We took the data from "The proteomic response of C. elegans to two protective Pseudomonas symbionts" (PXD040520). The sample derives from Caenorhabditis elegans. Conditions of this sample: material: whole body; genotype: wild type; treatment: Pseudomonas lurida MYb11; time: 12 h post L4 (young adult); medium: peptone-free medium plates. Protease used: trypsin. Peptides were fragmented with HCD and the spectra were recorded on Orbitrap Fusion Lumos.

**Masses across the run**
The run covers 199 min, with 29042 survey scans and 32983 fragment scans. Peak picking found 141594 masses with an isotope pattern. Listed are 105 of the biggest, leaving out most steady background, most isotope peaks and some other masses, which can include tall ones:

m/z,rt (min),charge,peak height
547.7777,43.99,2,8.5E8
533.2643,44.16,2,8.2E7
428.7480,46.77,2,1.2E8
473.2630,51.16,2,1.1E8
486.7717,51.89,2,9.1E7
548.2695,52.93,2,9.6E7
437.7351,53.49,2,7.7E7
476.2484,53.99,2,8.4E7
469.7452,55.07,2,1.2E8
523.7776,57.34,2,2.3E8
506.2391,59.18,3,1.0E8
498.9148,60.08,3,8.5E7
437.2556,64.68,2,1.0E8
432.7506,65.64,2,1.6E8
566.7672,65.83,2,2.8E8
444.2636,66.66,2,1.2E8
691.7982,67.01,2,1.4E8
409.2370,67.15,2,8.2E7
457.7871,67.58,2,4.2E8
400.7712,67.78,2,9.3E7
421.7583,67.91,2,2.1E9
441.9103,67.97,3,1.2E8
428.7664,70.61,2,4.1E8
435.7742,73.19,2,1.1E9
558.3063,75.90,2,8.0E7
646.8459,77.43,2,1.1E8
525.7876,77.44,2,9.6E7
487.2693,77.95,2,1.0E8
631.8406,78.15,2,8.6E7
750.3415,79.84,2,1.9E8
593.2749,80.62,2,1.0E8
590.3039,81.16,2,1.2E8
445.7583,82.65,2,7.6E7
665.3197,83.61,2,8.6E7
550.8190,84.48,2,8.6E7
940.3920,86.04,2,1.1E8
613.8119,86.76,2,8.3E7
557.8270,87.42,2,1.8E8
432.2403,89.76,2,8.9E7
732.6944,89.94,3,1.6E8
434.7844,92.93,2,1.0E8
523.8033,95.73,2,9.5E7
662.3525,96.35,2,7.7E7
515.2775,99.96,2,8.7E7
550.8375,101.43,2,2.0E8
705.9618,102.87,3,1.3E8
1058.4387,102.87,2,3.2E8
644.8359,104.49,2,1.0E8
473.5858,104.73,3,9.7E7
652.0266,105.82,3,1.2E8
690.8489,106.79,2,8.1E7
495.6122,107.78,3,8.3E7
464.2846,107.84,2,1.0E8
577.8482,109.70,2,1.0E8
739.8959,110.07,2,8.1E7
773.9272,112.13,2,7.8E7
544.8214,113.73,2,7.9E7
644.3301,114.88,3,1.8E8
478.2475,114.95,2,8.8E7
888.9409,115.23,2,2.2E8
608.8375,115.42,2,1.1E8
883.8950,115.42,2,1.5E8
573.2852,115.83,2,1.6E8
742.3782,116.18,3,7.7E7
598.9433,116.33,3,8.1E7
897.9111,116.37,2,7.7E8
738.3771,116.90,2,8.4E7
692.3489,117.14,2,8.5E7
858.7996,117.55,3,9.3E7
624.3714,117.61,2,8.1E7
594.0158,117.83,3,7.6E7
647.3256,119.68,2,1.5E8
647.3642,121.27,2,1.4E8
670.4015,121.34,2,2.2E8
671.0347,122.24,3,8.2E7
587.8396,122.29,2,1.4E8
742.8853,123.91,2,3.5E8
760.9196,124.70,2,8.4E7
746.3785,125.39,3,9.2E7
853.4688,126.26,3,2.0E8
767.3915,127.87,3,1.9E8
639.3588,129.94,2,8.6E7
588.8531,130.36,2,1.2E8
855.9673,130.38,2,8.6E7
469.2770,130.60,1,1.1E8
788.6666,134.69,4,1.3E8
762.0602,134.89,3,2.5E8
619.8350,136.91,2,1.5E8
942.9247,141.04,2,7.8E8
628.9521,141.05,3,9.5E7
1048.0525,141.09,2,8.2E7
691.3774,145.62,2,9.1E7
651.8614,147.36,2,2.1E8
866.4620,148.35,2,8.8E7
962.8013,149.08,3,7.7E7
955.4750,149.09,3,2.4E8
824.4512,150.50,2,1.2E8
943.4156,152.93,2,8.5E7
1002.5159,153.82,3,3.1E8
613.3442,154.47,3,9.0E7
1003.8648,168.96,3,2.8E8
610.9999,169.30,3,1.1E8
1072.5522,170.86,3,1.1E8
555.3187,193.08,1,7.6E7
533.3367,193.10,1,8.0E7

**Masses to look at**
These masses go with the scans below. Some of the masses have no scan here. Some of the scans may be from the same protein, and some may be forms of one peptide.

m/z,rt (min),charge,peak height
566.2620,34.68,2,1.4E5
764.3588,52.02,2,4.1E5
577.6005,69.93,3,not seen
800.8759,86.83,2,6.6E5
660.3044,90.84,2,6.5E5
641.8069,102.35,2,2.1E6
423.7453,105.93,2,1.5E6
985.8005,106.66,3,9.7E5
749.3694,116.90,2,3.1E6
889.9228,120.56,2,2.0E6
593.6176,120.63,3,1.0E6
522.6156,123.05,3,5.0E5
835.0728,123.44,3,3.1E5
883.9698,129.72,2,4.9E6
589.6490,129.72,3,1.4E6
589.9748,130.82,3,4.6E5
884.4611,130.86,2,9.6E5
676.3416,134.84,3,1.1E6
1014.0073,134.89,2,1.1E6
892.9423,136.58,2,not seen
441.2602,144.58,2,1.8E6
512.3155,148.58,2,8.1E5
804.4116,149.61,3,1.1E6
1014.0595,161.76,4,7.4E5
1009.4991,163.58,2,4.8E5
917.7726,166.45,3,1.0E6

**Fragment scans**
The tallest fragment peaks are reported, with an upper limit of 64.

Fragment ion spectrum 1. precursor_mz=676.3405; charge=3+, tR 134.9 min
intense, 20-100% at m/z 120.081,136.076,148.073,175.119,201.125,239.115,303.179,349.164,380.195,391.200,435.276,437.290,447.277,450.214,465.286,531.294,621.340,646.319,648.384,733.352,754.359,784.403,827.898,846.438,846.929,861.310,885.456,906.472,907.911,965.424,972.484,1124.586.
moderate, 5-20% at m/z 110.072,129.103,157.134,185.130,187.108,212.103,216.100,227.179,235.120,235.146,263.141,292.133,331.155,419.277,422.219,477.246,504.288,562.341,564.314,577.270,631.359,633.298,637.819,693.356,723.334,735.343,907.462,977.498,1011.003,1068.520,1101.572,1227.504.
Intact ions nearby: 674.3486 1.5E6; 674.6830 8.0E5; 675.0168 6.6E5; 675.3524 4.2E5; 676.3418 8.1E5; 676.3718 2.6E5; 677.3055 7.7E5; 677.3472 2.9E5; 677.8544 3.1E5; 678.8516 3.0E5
Assignment: VYQIYGENTLISDLDQR
Assignment confidence: very strong
From: Ubiquitin carboxyl-terminal hydrolase 7 (math-33, Q7JKC3)
Annotated peaks:
175.119	y1 +R
303.179	y2 +Q
531.294	y4 +LD
646.319	y5 +D
733.352	y6 +S
846.438	y7 +I
263.141	b2 +VY
391.200	b3 +Q
504.288	b4 +I
1068.520	b9
235.146	a2
136.076	Y immonium

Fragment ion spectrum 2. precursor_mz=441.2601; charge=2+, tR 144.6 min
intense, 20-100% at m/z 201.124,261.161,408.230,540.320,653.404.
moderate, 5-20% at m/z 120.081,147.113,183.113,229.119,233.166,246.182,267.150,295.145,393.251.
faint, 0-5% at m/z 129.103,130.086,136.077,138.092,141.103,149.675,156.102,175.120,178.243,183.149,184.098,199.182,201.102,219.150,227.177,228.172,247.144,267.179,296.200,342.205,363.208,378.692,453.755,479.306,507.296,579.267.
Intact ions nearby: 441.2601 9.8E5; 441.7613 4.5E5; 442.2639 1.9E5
Assignment: DLLFFVK
Assignment confidence: very strong
From: Ubiquitin carboxyl-terminal hydrolase 7 (math-33, Q7JKC3)
Annotated peaks:
147.113	y1 +K
246.182	y2 +V
393.251	y3 +F
540.320	y4 +F
653.404	y5 +L
229.119	b2 +DL
342.205	b3 +L
129.103	y1-H2O
130.086	y1-NH3
228.172	y2-H2O
201.124	a2
199.182	internal-LL-CO
219.150	internal-FV-CO
227.177	internal-LL
233.166	internal-LF-CO
247.144	internal-FV
261.161	internal-LF
267.150	internal-FF-CO
295.145	internal-FF
408.230	internal-LFF
507.296	internal-LFFV
120.081	F immonium

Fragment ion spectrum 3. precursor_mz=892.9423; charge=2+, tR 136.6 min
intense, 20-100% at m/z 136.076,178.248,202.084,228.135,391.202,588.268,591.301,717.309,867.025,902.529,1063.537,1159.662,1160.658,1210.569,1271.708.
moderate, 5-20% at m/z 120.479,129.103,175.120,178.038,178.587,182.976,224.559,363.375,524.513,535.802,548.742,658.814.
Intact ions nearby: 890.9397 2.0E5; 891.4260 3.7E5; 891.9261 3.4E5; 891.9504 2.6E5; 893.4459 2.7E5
Assignment: VQYAIM[Oxidation]PFDIDEISK
Assignment confidence: strong
From: Ubiquitin carboxyl-terminal hydrolase 7 (math-33, Q7JKC3)
Annotated peaks:
591.301	y5
1063.537	y9
1210.569	y10 +M[Oxidation]
228.135	b2 +VQ
391.202	b3 +Y
129.103	y1-H2O
588.268	internal-PFDID
717.309	internal-PFDIDE
136.076	Y immonium

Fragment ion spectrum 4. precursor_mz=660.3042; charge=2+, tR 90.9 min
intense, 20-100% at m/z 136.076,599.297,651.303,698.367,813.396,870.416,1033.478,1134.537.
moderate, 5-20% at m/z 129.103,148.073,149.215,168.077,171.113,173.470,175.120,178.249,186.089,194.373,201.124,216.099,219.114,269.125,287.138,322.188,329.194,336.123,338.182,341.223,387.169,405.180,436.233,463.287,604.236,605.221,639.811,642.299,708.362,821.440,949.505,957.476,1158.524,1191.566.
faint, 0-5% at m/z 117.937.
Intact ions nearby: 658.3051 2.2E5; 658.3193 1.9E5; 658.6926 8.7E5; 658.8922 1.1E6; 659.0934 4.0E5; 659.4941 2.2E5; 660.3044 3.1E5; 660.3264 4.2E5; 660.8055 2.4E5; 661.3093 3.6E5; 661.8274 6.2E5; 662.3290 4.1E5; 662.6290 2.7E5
Assignment: QGTYGDVYNFR
Assignment confidence: very strong
From: Protein MAK16 homolog (C16A3.6, Q18035)
Annotated peaks:
175.120	y1 +R
322.188	y2 +F
436.233	y3 +N
599.297	y4 +Y
698.367	y5 +V
813.396	y6 +D
870.416	y7 +G
1033.478	y8 +Y
1134.537	y9 +T
1191.566	y10 +G
186.089	b2 +QG
287.138	b3 +T
168.077	b2-H2O
269.125	b3-H2O
604.236	b6-H2O
605.221	b6-NH3
651.303	prec-H2O^2
336.123	internal-YGD
136.076	Y immonium

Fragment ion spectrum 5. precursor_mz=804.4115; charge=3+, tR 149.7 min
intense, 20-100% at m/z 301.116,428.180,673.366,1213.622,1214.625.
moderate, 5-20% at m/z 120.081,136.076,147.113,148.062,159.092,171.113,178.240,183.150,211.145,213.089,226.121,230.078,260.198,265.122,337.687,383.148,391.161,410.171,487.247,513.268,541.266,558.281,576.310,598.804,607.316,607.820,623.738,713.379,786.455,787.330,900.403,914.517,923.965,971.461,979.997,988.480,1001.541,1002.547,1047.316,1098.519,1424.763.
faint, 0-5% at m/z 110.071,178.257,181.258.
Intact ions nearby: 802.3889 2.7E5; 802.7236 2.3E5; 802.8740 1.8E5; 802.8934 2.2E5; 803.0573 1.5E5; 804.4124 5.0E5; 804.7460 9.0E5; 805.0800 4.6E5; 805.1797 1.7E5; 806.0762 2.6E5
Assignment: DNAIDQFLAPIPDSQIPQSVSR
Assignment confidence: strong
From: Ubiquitin carboxyl-terminal hydrolase 7 (math-33, Q7JKC3)
Annotated peaks:
576.310	y5
673.366	y6 +P
786.455	y7 +I
914.517	y8 +Q
1001.541	y9 +S
1213.622	y11 +PD
607.316	y11^2
230.078	b2 +DN
301.116	b3 +A
988.480	b9
598.804	y11-NH3^2
787.330	b7-NH3
971.461	b9-NH3
183.150	internal-PI-CO
211.145	internal-PI
213.089	internal-PD
226.121	internal-PQ
391.161	internal-DQF
428.180	internal-PDSQ
541.266	internal-PDSQI
120.081	F immonium
607.820	y11^2 13C
1002.547	y9 13C
1214.625	y11 13C

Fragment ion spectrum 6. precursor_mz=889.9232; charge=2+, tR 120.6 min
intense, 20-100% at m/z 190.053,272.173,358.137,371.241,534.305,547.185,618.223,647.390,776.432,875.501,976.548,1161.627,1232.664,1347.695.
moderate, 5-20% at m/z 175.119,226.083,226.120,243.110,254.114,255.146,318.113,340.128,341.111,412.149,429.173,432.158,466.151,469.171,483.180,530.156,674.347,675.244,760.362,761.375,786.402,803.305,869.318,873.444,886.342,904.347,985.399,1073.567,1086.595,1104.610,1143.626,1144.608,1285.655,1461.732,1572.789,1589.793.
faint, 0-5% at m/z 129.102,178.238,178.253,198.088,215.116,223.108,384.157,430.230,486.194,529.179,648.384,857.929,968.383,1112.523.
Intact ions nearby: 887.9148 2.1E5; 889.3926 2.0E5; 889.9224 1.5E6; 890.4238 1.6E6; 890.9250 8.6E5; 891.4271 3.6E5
Assignment: [Acetyl]-M[Oxidation]QNDAGQTVELYVPR
Assignment confidence: very strong
From: Small ribosomal subunit protein eS21 (rps-21, P49197)
Annotated peaks:
175.119	y1 +R
272.173	y2 +P
371.241	y3 +V
534.305	y4 +Y
647.390	y5 +L
776.432	y6 +E
875.501	y7 +V
976.548	y8 +T
1104.610	y9 +Q
1161.627	y10 +G
1232.664	y11 +A
1347.695	y12 +D
674.347	y12^2
1461.732	y13 +N
1589.793	y14 +Q
190.053	b1 +[Acetyl]-M[Oxidation]
318.113	b2 +Q
432.158	b3 +N
547.185	b4 +D
618.223	b5 +A
675.244	b6 +G
803.305	b7 +Q
904.347	b8 +T
255.146	y2-NH3
1086.595	y9-H2O
1143.626	y10-H2O
1144.608	y10-NH3
1572.789	y14-NH3
786.402	y14-H2O^2
254.114	b2-CH4SO
529.179	b4-H2O
530.156	b4-NH3
886.342	b8-H2O
985.399	b9-H2O
857.929	prec-CH4SO^2
215.116	internal-QN-CO
243.110	internal-QN
358.137	internal-QND
429.173	internal-QNDA

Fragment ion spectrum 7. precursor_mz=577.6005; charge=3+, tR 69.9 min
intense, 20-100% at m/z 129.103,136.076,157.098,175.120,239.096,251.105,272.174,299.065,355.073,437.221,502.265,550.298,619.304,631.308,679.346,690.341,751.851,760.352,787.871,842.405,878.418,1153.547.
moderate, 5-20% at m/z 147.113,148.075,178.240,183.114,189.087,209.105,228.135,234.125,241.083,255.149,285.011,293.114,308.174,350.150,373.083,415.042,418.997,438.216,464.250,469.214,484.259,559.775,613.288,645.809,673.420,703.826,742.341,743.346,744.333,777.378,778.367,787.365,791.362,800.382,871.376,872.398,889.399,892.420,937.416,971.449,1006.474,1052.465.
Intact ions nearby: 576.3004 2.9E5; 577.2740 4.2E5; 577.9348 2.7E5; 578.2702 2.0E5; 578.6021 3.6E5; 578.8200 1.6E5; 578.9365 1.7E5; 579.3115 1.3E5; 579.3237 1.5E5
Assignment: AHVEIEYEEETEPR
Assignment confidence: very strong
From: Protein MAK16 homolog (C16A3.6, Q18035)
Annotated peaks:
175.120	y1 +R
272.174	y2 +P
502.265	y4 +TE
631.308	y5 +E
760.352	y6 +E
889.399	y7 +E
1052.465	y8 +Y
209.105	b2 +AH
308.174	b3 +V
437.221	b4 +E
550.298	b5 +I
679.346	b6 +E
842.405	b7 +Y
971.449	b8 +E
255.149	y2-NH3
484.259	y4-H2O
742.341	y6-H2O
136.076	Y immonium

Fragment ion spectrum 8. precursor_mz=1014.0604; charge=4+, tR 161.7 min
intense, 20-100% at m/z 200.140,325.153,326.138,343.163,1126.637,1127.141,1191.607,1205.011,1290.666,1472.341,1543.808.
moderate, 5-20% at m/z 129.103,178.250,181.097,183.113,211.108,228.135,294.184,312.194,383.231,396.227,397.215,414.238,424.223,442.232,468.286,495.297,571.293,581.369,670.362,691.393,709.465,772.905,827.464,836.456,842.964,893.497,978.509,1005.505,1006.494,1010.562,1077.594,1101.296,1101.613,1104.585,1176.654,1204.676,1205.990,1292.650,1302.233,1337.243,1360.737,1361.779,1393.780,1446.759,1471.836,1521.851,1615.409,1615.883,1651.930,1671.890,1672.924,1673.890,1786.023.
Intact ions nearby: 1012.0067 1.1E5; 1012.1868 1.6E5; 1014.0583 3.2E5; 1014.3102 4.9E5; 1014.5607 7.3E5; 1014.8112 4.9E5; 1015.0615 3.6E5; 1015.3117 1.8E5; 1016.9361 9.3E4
Assignment: QVDVPTLAGMVGVLANHVPTIGVLKPGVVSVTTNEGTVQR
Assignment confidence: strong
From: ATP synthase subunit delta, mitochondrial (F58F12.1, Q09544)
Annotated peaks:
1005.505	y9
1104.585	y10 +V
1191.607	y11 +S
1290.666	y12 +V
1446.759	y14 +GV
1543.808	y15 +P
1671.890	y16 +K
836.456	y16^2
1126.637	y22^2
1337.243	y26^2
1393.780	y27^2 +L
1471.836	y29^2 +GV
1615.409	y32^2 +GMV
1204.676	y36^3
228.135	b2 +QV
343.163	b3 +D
442.232	b4 +V
827.464	y16-H2O^2
211.108	b2-NH3
325.153	b3-H2O
326.138	b3-NH3
424.223	b4-H2O
200.140	a2
414.238	a4
294.184	internal-PTL-H2O
312.194	internal-PTL
383.231	internal-PTLA
468.286	internal-PTIGV
571.293	internal-PTLAGM
581.369	internal-PTIGVL
1127.141	y22^2 13C
1205.011	y36^3 13C
1472.341	y29^2 13C

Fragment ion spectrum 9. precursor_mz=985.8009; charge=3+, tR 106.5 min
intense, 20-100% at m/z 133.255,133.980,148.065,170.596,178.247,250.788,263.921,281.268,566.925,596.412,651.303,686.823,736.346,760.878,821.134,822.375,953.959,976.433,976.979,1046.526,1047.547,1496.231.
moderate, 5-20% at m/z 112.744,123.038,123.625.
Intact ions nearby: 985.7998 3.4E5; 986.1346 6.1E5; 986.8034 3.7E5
Assignment: no reliable match

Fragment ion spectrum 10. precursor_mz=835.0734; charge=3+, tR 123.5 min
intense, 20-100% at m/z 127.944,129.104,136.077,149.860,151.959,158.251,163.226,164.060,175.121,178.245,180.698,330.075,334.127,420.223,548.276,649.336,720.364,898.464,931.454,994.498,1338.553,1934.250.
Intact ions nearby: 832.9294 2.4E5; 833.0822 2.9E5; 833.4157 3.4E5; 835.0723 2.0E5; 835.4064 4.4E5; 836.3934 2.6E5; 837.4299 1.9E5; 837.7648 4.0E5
Assignment: not identified

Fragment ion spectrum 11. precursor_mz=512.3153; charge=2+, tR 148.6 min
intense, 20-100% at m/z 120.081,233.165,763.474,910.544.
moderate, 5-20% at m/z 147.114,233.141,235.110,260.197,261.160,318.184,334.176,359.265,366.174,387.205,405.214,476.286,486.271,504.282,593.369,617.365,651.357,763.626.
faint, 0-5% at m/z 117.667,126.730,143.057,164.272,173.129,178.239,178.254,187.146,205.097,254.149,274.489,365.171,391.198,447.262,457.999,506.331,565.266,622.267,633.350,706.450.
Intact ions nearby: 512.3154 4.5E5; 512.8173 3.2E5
Assignment: LFGLSFVIK
Assignment confidence: very strong
From: Ubiquitin carboxyl-terminal hydrolase 7 (math-33, Q7JKC3)
Annotated peaks:
147.114	y1 +K
260.197	y2 +I
359.265	y3 +V
506.331	y4 +F
593.369	y5 +S
706.450	y6 +L
763.474	y7 +G
910.544	y8 +F
261.160	b2 +LF
318.184	b3 +G
447.262	y8-NH3^2
233.165	a2
205.097	internal-FG
235.110	internal-SF
334.176	internal-SFV
405.214	internal-FGLS
120.081	F immonium

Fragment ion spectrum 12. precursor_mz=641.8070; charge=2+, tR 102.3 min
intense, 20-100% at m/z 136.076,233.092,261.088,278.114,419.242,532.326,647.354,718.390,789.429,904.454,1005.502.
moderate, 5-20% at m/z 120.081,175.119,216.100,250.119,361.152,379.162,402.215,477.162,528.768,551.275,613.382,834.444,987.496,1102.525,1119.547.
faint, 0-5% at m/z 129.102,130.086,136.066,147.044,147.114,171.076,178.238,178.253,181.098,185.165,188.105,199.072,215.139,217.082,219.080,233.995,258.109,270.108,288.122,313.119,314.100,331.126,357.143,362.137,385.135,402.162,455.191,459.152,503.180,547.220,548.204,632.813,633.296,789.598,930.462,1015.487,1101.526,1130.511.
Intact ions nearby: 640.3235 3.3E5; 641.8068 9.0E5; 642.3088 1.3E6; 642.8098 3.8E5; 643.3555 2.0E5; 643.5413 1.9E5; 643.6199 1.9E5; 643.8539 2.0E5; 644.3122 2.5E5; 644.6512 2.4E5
Assignment: YNTDAADLPFR
Assignment confidence: very strong
From: Xaa-Pro dipeptidase (CELE_K12C11.1, O44995)
Annotated peaks:
175.119	y1 +R
419.242	y3 +PF
532.326	y4 +L
647.354	y5 +D
718.390	y6 +A
789.429	y7 +A
904.454	y8 +D
1005.502	y9 +T
1119.547	y10 +N
278.114	b2 +YN
379.162	b3 +T
402.215	y3-NH3
987.496	y9-H2O
1101.526	y10-H2O
1102.525	y10-NH3
551.275	y10-H2O^2
261.088	b2-NH3
361.152	b3-H2O
362.137	b3-NH3
477.162	b4-NH3
547.220	b5-H2O
548.204	b5-NH3
250.119	a2
633.296	prec-NH3^2
188.105	internal-NT-CO
199.072	internal-TD-H2O
216.100	internal-NT
217.082	internal-TD
258.109	internal-DAA
270.108	internal-TDA-H2O
288.122	internal-TDA
331.126	internal-NTD
402.162	internal-NTDA
120.081	F immonium
136.076	Y immonium

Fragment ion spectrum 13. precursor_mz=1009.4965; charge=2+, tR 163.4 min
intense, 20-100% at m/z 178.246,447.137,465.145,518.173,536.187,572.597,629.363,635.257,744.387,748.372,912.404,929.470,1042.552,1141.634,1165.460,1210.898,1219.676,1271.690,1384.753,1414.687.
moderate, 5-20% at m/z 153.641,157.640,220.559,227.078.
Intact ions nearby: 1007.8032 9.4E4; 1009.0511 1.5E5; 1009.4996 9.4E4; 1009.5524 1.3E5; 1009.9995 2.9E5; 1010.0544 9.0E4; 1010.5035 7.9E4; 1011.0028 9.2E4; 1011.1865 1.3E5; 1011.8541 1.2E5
Assignment: C[Pyro-carbamidomethyl]YGTAVLEVLNADGPSIQK
Assignment confidence: very weak
From: Ubiquitin carboxyl-terminal hydrolase 7 (math-33, Q7JKC3), if the peptide is right
Annotated peaks:
629.363	y6
744.387	y7 +D
929.470	y9 +NA
1042.552	y10 +L
1141.634	y11 +V
465.145	b4
536.187	b5 +A
635.257	b6 +V
447.137	b4-H2O
518.173	b5-H2O

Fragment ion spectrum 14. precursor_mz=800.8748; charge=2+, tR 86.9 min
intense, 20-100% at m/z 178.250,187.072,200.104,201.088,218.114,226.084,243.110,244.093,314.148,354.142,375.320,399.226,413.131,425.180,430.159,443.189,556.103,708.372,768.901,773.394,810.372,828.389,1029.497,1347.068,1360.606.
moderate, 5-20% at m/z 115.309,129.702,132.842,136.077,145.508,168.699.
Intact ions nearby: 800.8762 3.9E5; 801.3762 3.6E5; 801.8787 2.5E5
Assignment: GENEPTTVIEAGNAQA
Assignment confidence: strong
From: MARVEL domain-containing protein (CELE_K09G1.1, Q9XVL1)
Annotated peaks:
218.114	y2 +QA
773.394	y8
187.072	b2 +GE
430.159	b4 +NE
828.389	b8
200.104	y2-H2O
201.088	y2-NH3
443.189	y5-NH3
413.131	b4-NH3
810.372	b8-H2O
243.110	internal-AGN
314.148	internal-NAQ
399.226	internal-PTTV

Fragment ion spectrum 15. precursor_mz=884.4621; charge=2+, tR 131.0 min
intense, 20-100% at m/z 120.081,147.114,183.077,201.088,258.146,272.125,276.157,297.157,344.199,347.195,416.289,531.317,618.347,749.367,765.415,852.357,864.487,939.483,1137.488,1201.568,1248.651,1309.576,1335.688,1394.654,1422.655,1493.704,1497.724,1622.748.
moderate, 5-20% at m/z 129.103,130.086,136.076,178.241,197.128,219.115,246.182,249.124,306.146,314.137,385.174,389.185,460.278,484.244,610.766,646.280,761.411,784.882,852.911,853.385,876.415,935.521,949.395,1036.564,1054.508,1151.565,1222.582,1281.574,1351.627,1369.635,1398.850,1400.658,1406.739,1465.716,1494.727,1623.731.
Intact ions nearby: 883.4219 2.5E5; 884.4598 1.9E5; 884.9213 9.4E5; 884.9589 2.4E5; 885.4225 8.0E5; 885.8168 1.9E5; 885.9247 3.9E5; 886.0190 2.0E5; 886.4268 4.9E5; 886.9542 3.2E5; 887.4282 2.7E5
Assignment: LTFASPDTAVFSN[Deamidated]AVVK
Assignment confidence: very strong
From: ATP synthase subunit delta, mitochondrial (F58F12.1, Q09544)
Annotated peaks:
147.114	y1 +K
246.182	y2 +V
416.289	y4 +AV
531.317	y5 +N[Deamidated]
618.347	y6 +S
765.415	y7 +F
864.487	y8 +V
935.521	y9 +A
1036.564	y10 +T
1248.651	y12 +PD
1335.688	y13 +S
1406.739	y14 +A
129.103	y1-H2O
130.086	y1-NH3
197.128	b2-H2O
344.199	b3-H2O
306.146	internal-FAS
314.137	internal-PDT
385.174	internal-PDTA
484.244	internal-PDTAV
120.081	F immonium

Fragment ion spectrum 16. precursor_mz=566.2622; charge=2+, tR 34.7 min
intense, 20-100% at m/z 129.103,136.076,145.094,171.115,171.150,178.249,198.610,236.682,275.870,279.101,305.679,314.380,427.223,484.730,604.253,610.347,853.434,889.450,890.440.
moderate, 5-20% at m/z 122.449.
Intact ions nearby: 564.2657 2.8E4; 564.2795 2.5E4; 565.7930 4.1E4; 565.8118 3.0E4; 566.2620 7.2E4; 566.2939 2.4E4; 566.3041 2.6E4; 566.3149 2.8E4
Assignment: YDAGDHGLQR
Assignment confidence: strong
From: Ubiquitin carboxyl-terminal hydrolase 7 (math-33, Q7JKC3)
Annotated peaks:
610.347	y5
305.679	y5^2
853.434	y8 +AGD
427.223	y8^2
484.730	y9^2 +D
279.101	b2 +YD
171.115	internal-GL
136.076	Y immonium

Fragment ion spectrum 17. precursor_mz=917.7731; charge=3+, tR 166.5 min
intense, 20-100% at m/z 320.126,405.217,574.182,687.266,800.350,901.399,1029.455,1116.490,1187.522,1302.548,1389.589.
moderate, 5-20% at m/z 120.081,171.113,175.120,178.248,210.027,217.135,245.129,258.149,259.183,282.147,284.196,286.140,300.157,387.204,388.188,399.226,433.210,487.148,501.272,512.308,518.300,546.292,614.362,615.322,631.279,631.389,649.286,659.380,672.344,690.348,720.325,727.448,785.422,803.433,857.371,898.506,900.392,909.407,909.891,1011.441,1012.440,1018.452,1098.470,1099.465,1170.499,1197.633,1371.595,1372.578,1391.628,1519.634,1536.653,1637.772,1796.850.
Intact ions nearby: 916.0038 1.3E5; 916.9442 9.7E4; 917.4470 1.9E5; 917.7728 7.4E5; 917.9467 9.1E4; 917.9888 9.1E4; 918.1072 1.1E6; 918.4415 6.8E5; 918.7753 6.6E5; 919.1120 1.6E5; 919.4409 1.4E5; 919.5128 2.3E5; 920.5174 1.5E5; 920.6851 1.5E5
Assignment: unknown

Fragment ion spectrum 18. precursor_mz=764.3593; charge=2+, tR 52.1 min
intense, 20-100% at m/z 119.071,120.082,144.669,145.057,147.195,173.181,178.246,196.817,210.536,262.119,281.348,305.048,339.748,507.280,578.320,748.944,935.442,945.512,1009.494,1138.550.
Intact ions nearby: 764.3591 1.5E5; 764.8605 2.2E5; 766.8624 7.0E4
Assignment: FNQEGNM[Oxidation]IATASTK
Assignment confidence: strong
From: Autophagy-related protein 18 (atg-18, O16466)
Annotated peaks:
507.280	y5
578.320	y6 +A
1009.494	y10
1138.550	y11 +E
262.119	b2 +FN
935.442	y9-NH3
945.512	y10-CH4SO
120.082	F immonium

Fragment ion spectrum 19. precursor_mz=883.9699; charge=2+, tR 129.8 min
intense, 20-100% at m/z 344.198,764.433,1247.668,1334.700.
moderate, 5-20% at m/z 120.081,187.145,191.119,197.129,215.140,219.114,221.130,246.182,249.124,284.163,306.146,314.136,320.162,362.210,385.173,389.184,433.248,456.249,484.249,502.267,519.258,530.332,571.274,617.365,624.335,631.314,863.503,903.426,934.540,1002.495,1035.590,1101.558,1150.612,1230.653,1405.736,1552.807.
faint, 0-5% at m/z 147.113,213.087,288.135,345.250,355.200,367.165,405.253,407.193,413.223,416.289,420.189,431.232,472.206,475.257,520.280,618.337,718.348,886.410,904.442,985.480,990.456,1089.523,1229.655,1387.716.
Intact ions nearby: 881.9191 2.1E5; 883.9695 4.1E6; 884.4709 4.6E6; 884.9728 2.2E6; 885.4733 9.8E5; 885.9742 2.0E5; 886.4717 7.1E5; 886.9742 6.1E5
Compared with scan 15, this peptide measures about 0.98 Da lighter. The peaks in common include that scan's y1, y2 and y4. Moved by the same mass: scan 15's y5 to 530.332, y6 to 617.365, y7 to 764.433, y8 to 863.503, y9 to 934.540.
Assignment: LTFASPDTAVFSNAVVK
Assignment confidence: very strong
From: ATP synthase subunit delta, mitochondrial (F58F12.1, Q09544)
Annotated peaks:
147.113	y1 +K
246.182	y2 +V
345.250	y3 +V
416.289	y4 +A
530.332	y5 +N
617.365	y6 +S
764.433	y7 +F
863.503	y8 +V
934.540	y9 +A
1035.590	y10 +T
1150.612	y11 +D
1247.668	y12 +P
624.335	y12^2
1334.700	y13 +S
1405.736	y14 +A
1552.807	y15 +F
215.140	b2 +LT
362.210	b3 +F
433.248	b4 +A
520.280	b5 +S
904.442	b9
1229.655	y12-H2O
1387.716	y14-H2O
197.129	b2-H2O
344.198	b3-H2O
502.267	b5-H2O
187.145	a2
405.253	a4
191.119	internal-FA-CO
213.087	internal-PD
219.114	internal-FA
221.130	internal-TF-CO
249.124	internal-TF
288.135	internal-FAS-H2O
306.146	internal-FAS
314.136	internal-PDT
320.162	internal-TFA
385.173	internal-PDTA
407.193	internal-TFAS
420.189	internal-FSNA
631.314	internal-PDTAVF
120.081	F immonium
1230.653	y12-H2O 13C

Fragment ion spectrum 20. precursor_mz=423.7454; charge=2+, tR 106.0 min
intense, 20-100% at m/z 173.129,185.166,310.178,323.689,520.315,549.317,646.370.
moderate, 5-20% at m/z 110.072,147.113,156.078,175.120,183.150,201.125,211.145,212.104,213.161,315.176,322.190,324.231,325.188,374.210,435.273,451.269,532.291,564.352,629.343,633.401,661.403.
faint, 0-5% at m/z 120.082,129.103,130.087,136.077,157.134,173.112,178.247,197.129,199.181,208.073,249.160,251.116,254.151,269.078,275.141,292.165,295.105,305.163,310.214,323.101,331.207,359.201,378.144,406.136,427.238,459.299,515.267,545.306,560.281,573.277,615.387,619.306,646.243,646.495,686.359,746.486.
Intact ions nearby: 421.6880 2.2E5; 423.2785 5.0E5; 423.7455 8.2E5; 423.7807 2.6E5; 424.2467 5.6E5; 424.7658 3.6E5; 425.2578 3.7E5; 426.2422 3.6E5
Assignment: SIPNLFR
Assignment confidence: strong
From: Ubiquitin carboxyl-terminal hydrolase 7 (math-33, Q7JKC3)
Annotated peaks:
175.120	y1 +R
322.190	y2 +F
435.273	y3 +L
549.317	y4 +N
646.370	y5 +P
323.689	y5^2
201.125	b2 +SI
305.163	y2-NH3
532.291	y4-NH3
629.343	y5-NH3
315.176	y5-NH3^2
173.129	a2
183.150	internal-IP-CO
211.145	internal-IP
212.104	internal-PN
325.188	internal-IPN
120.082	F immonium

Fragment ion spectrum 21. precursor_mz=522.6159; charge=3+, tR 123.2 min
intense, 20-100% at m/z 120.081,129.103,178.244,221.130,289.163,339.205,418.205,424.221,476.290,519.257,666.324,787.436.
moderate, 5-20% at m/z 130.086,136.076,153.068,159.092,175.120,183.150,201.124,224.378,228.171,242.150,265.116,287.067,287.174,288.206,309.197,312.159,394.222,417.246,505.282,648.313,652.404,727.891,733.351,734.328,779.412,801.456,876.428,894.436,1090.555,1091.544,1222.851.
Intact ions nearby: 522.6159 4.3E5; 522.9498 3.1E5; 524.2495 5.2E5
Assignment: TFKVPVDLFTENR
Assignment confidence: very strong
From: Xaa-Pro dipeptidase (CELE_K12C11.1, O44995)
Annotated peaks:
175.120	y1 +R
289.163	y2 +N
418.205	y3 +E
519.257	y4 +T
666.324	y5 +F
779.412	y6 +L
894.436	y7 +D
1090.555	y9 +PV
476.290	b4
287.174	b5^2 +P
787.436	b7 +VD
394.222	b7^2
648.313	y5-H2O
876.428	y7-H2O
221.130	a2
228.171	internal-KV
312.159	internal-PVD
120.081	F immonium

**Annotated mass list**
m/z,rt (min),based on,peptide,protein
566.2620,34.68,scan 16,YDAGDHGLQR,math-33
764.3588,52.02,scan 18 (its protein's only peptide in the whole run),FNQEGNM[Oxidation]IATASTK,atg-18 (rests on one peptide)
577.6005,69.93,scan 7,AHVEIEYEEETEPR,C16A3.6
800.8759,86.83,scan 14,GENEPTTVIEAGNAQA,MARVEL domain-containing protein (Q9XVL1)
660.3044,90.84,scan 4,QGTYGDVYNFR,C16A3.6
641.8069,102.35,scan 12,YNTDAADLPFR,Xaa-Pro dipeptidase (O44995)
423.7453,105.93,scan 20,SIPNLFR,math-33
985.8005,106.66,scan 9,unassigned,-
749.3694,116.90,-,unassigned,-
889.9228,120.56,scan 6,[Acetyl]-M[Oxidation]QNDAGQTVELYVPR,rps-21
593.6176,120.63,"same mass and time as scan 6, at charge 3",[Acetyl]-M[Oxidation]QNDAGQTVELYVPR,rps-21
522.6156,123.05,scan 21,TFKVPVDLFTENR,Xaa-Pro dipeptidase (O44995)
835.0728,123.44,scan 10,unassigned,-
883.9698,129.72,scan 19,LTFASPDTAVFSNAVVK,F58F12.1
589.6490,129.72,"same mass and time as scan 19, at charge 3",LTFASPDTAVFSNAVVK,F58F12.1
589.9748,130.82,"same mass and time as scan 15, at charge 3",LTFASPDTAVFSN[Deamidated]AVVK,F58F12.1
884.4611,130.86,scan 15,LTFASPDTAVFSN[Deamidated]AVVK,F58F12.1
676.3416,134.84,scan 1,VYQIYGENTLISDLDQR,math-33
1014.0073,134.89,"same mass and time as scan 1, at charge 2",VYQIYGENTLISDLDQR,math-33
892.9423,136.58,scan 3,VQYAIM[Oxidation]PFDIDEISK,math-33
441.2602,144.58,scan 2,DLLFFVK,math-33
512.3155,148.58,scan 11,LFGLSFVIK,math-33
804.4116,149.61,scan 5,DNAIDQFLAPIPDSQIPQSVSR,math-33
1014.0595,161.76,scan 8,QVDVPTLAGMVGVLANHVPTIGVLKPGVVSVTTNEGTVQR,F58F12.1
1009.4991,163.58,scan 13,C[Pyro-carbamidomethyl]YGTAVLEVLNADGPSIQK (only a guess),"math-33, if the peptide is right"
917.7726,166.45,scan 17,unassigned,-

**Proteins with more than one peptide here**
- Scans 1, 2, 3, 5, 11, 16 and 20: 7 peptides of Ubiquitin carboxyl-terminal hydrolase 7 (math-33, Q7JKC3). These scans cover residues 298-304, 358-367, 503-524, 700-706, 898-912, 977-993 and 1037-1045 of its 1135 residues. Scan 13 may belong here too.
- Scans 4 and 7: 2 peptides of Protein MAK16 homolog (C16A3.6, Q18035). These scans cover residues 172-182 and 305-318 of its 323 residues.
- Scans 8, 15 and 19: 2 peptides of ATP synthase subunit delta, mitochondrial (F58F12.1, Q09544). These scans cover residues 33-89 of its 163 residues.
- Scans 12 and 21: 2 peptides of Xaa-Pro dipeptidase (CELE_K12C11.1, O44995). These scans cover residues 9-21 and 49-59 of its 498 residues.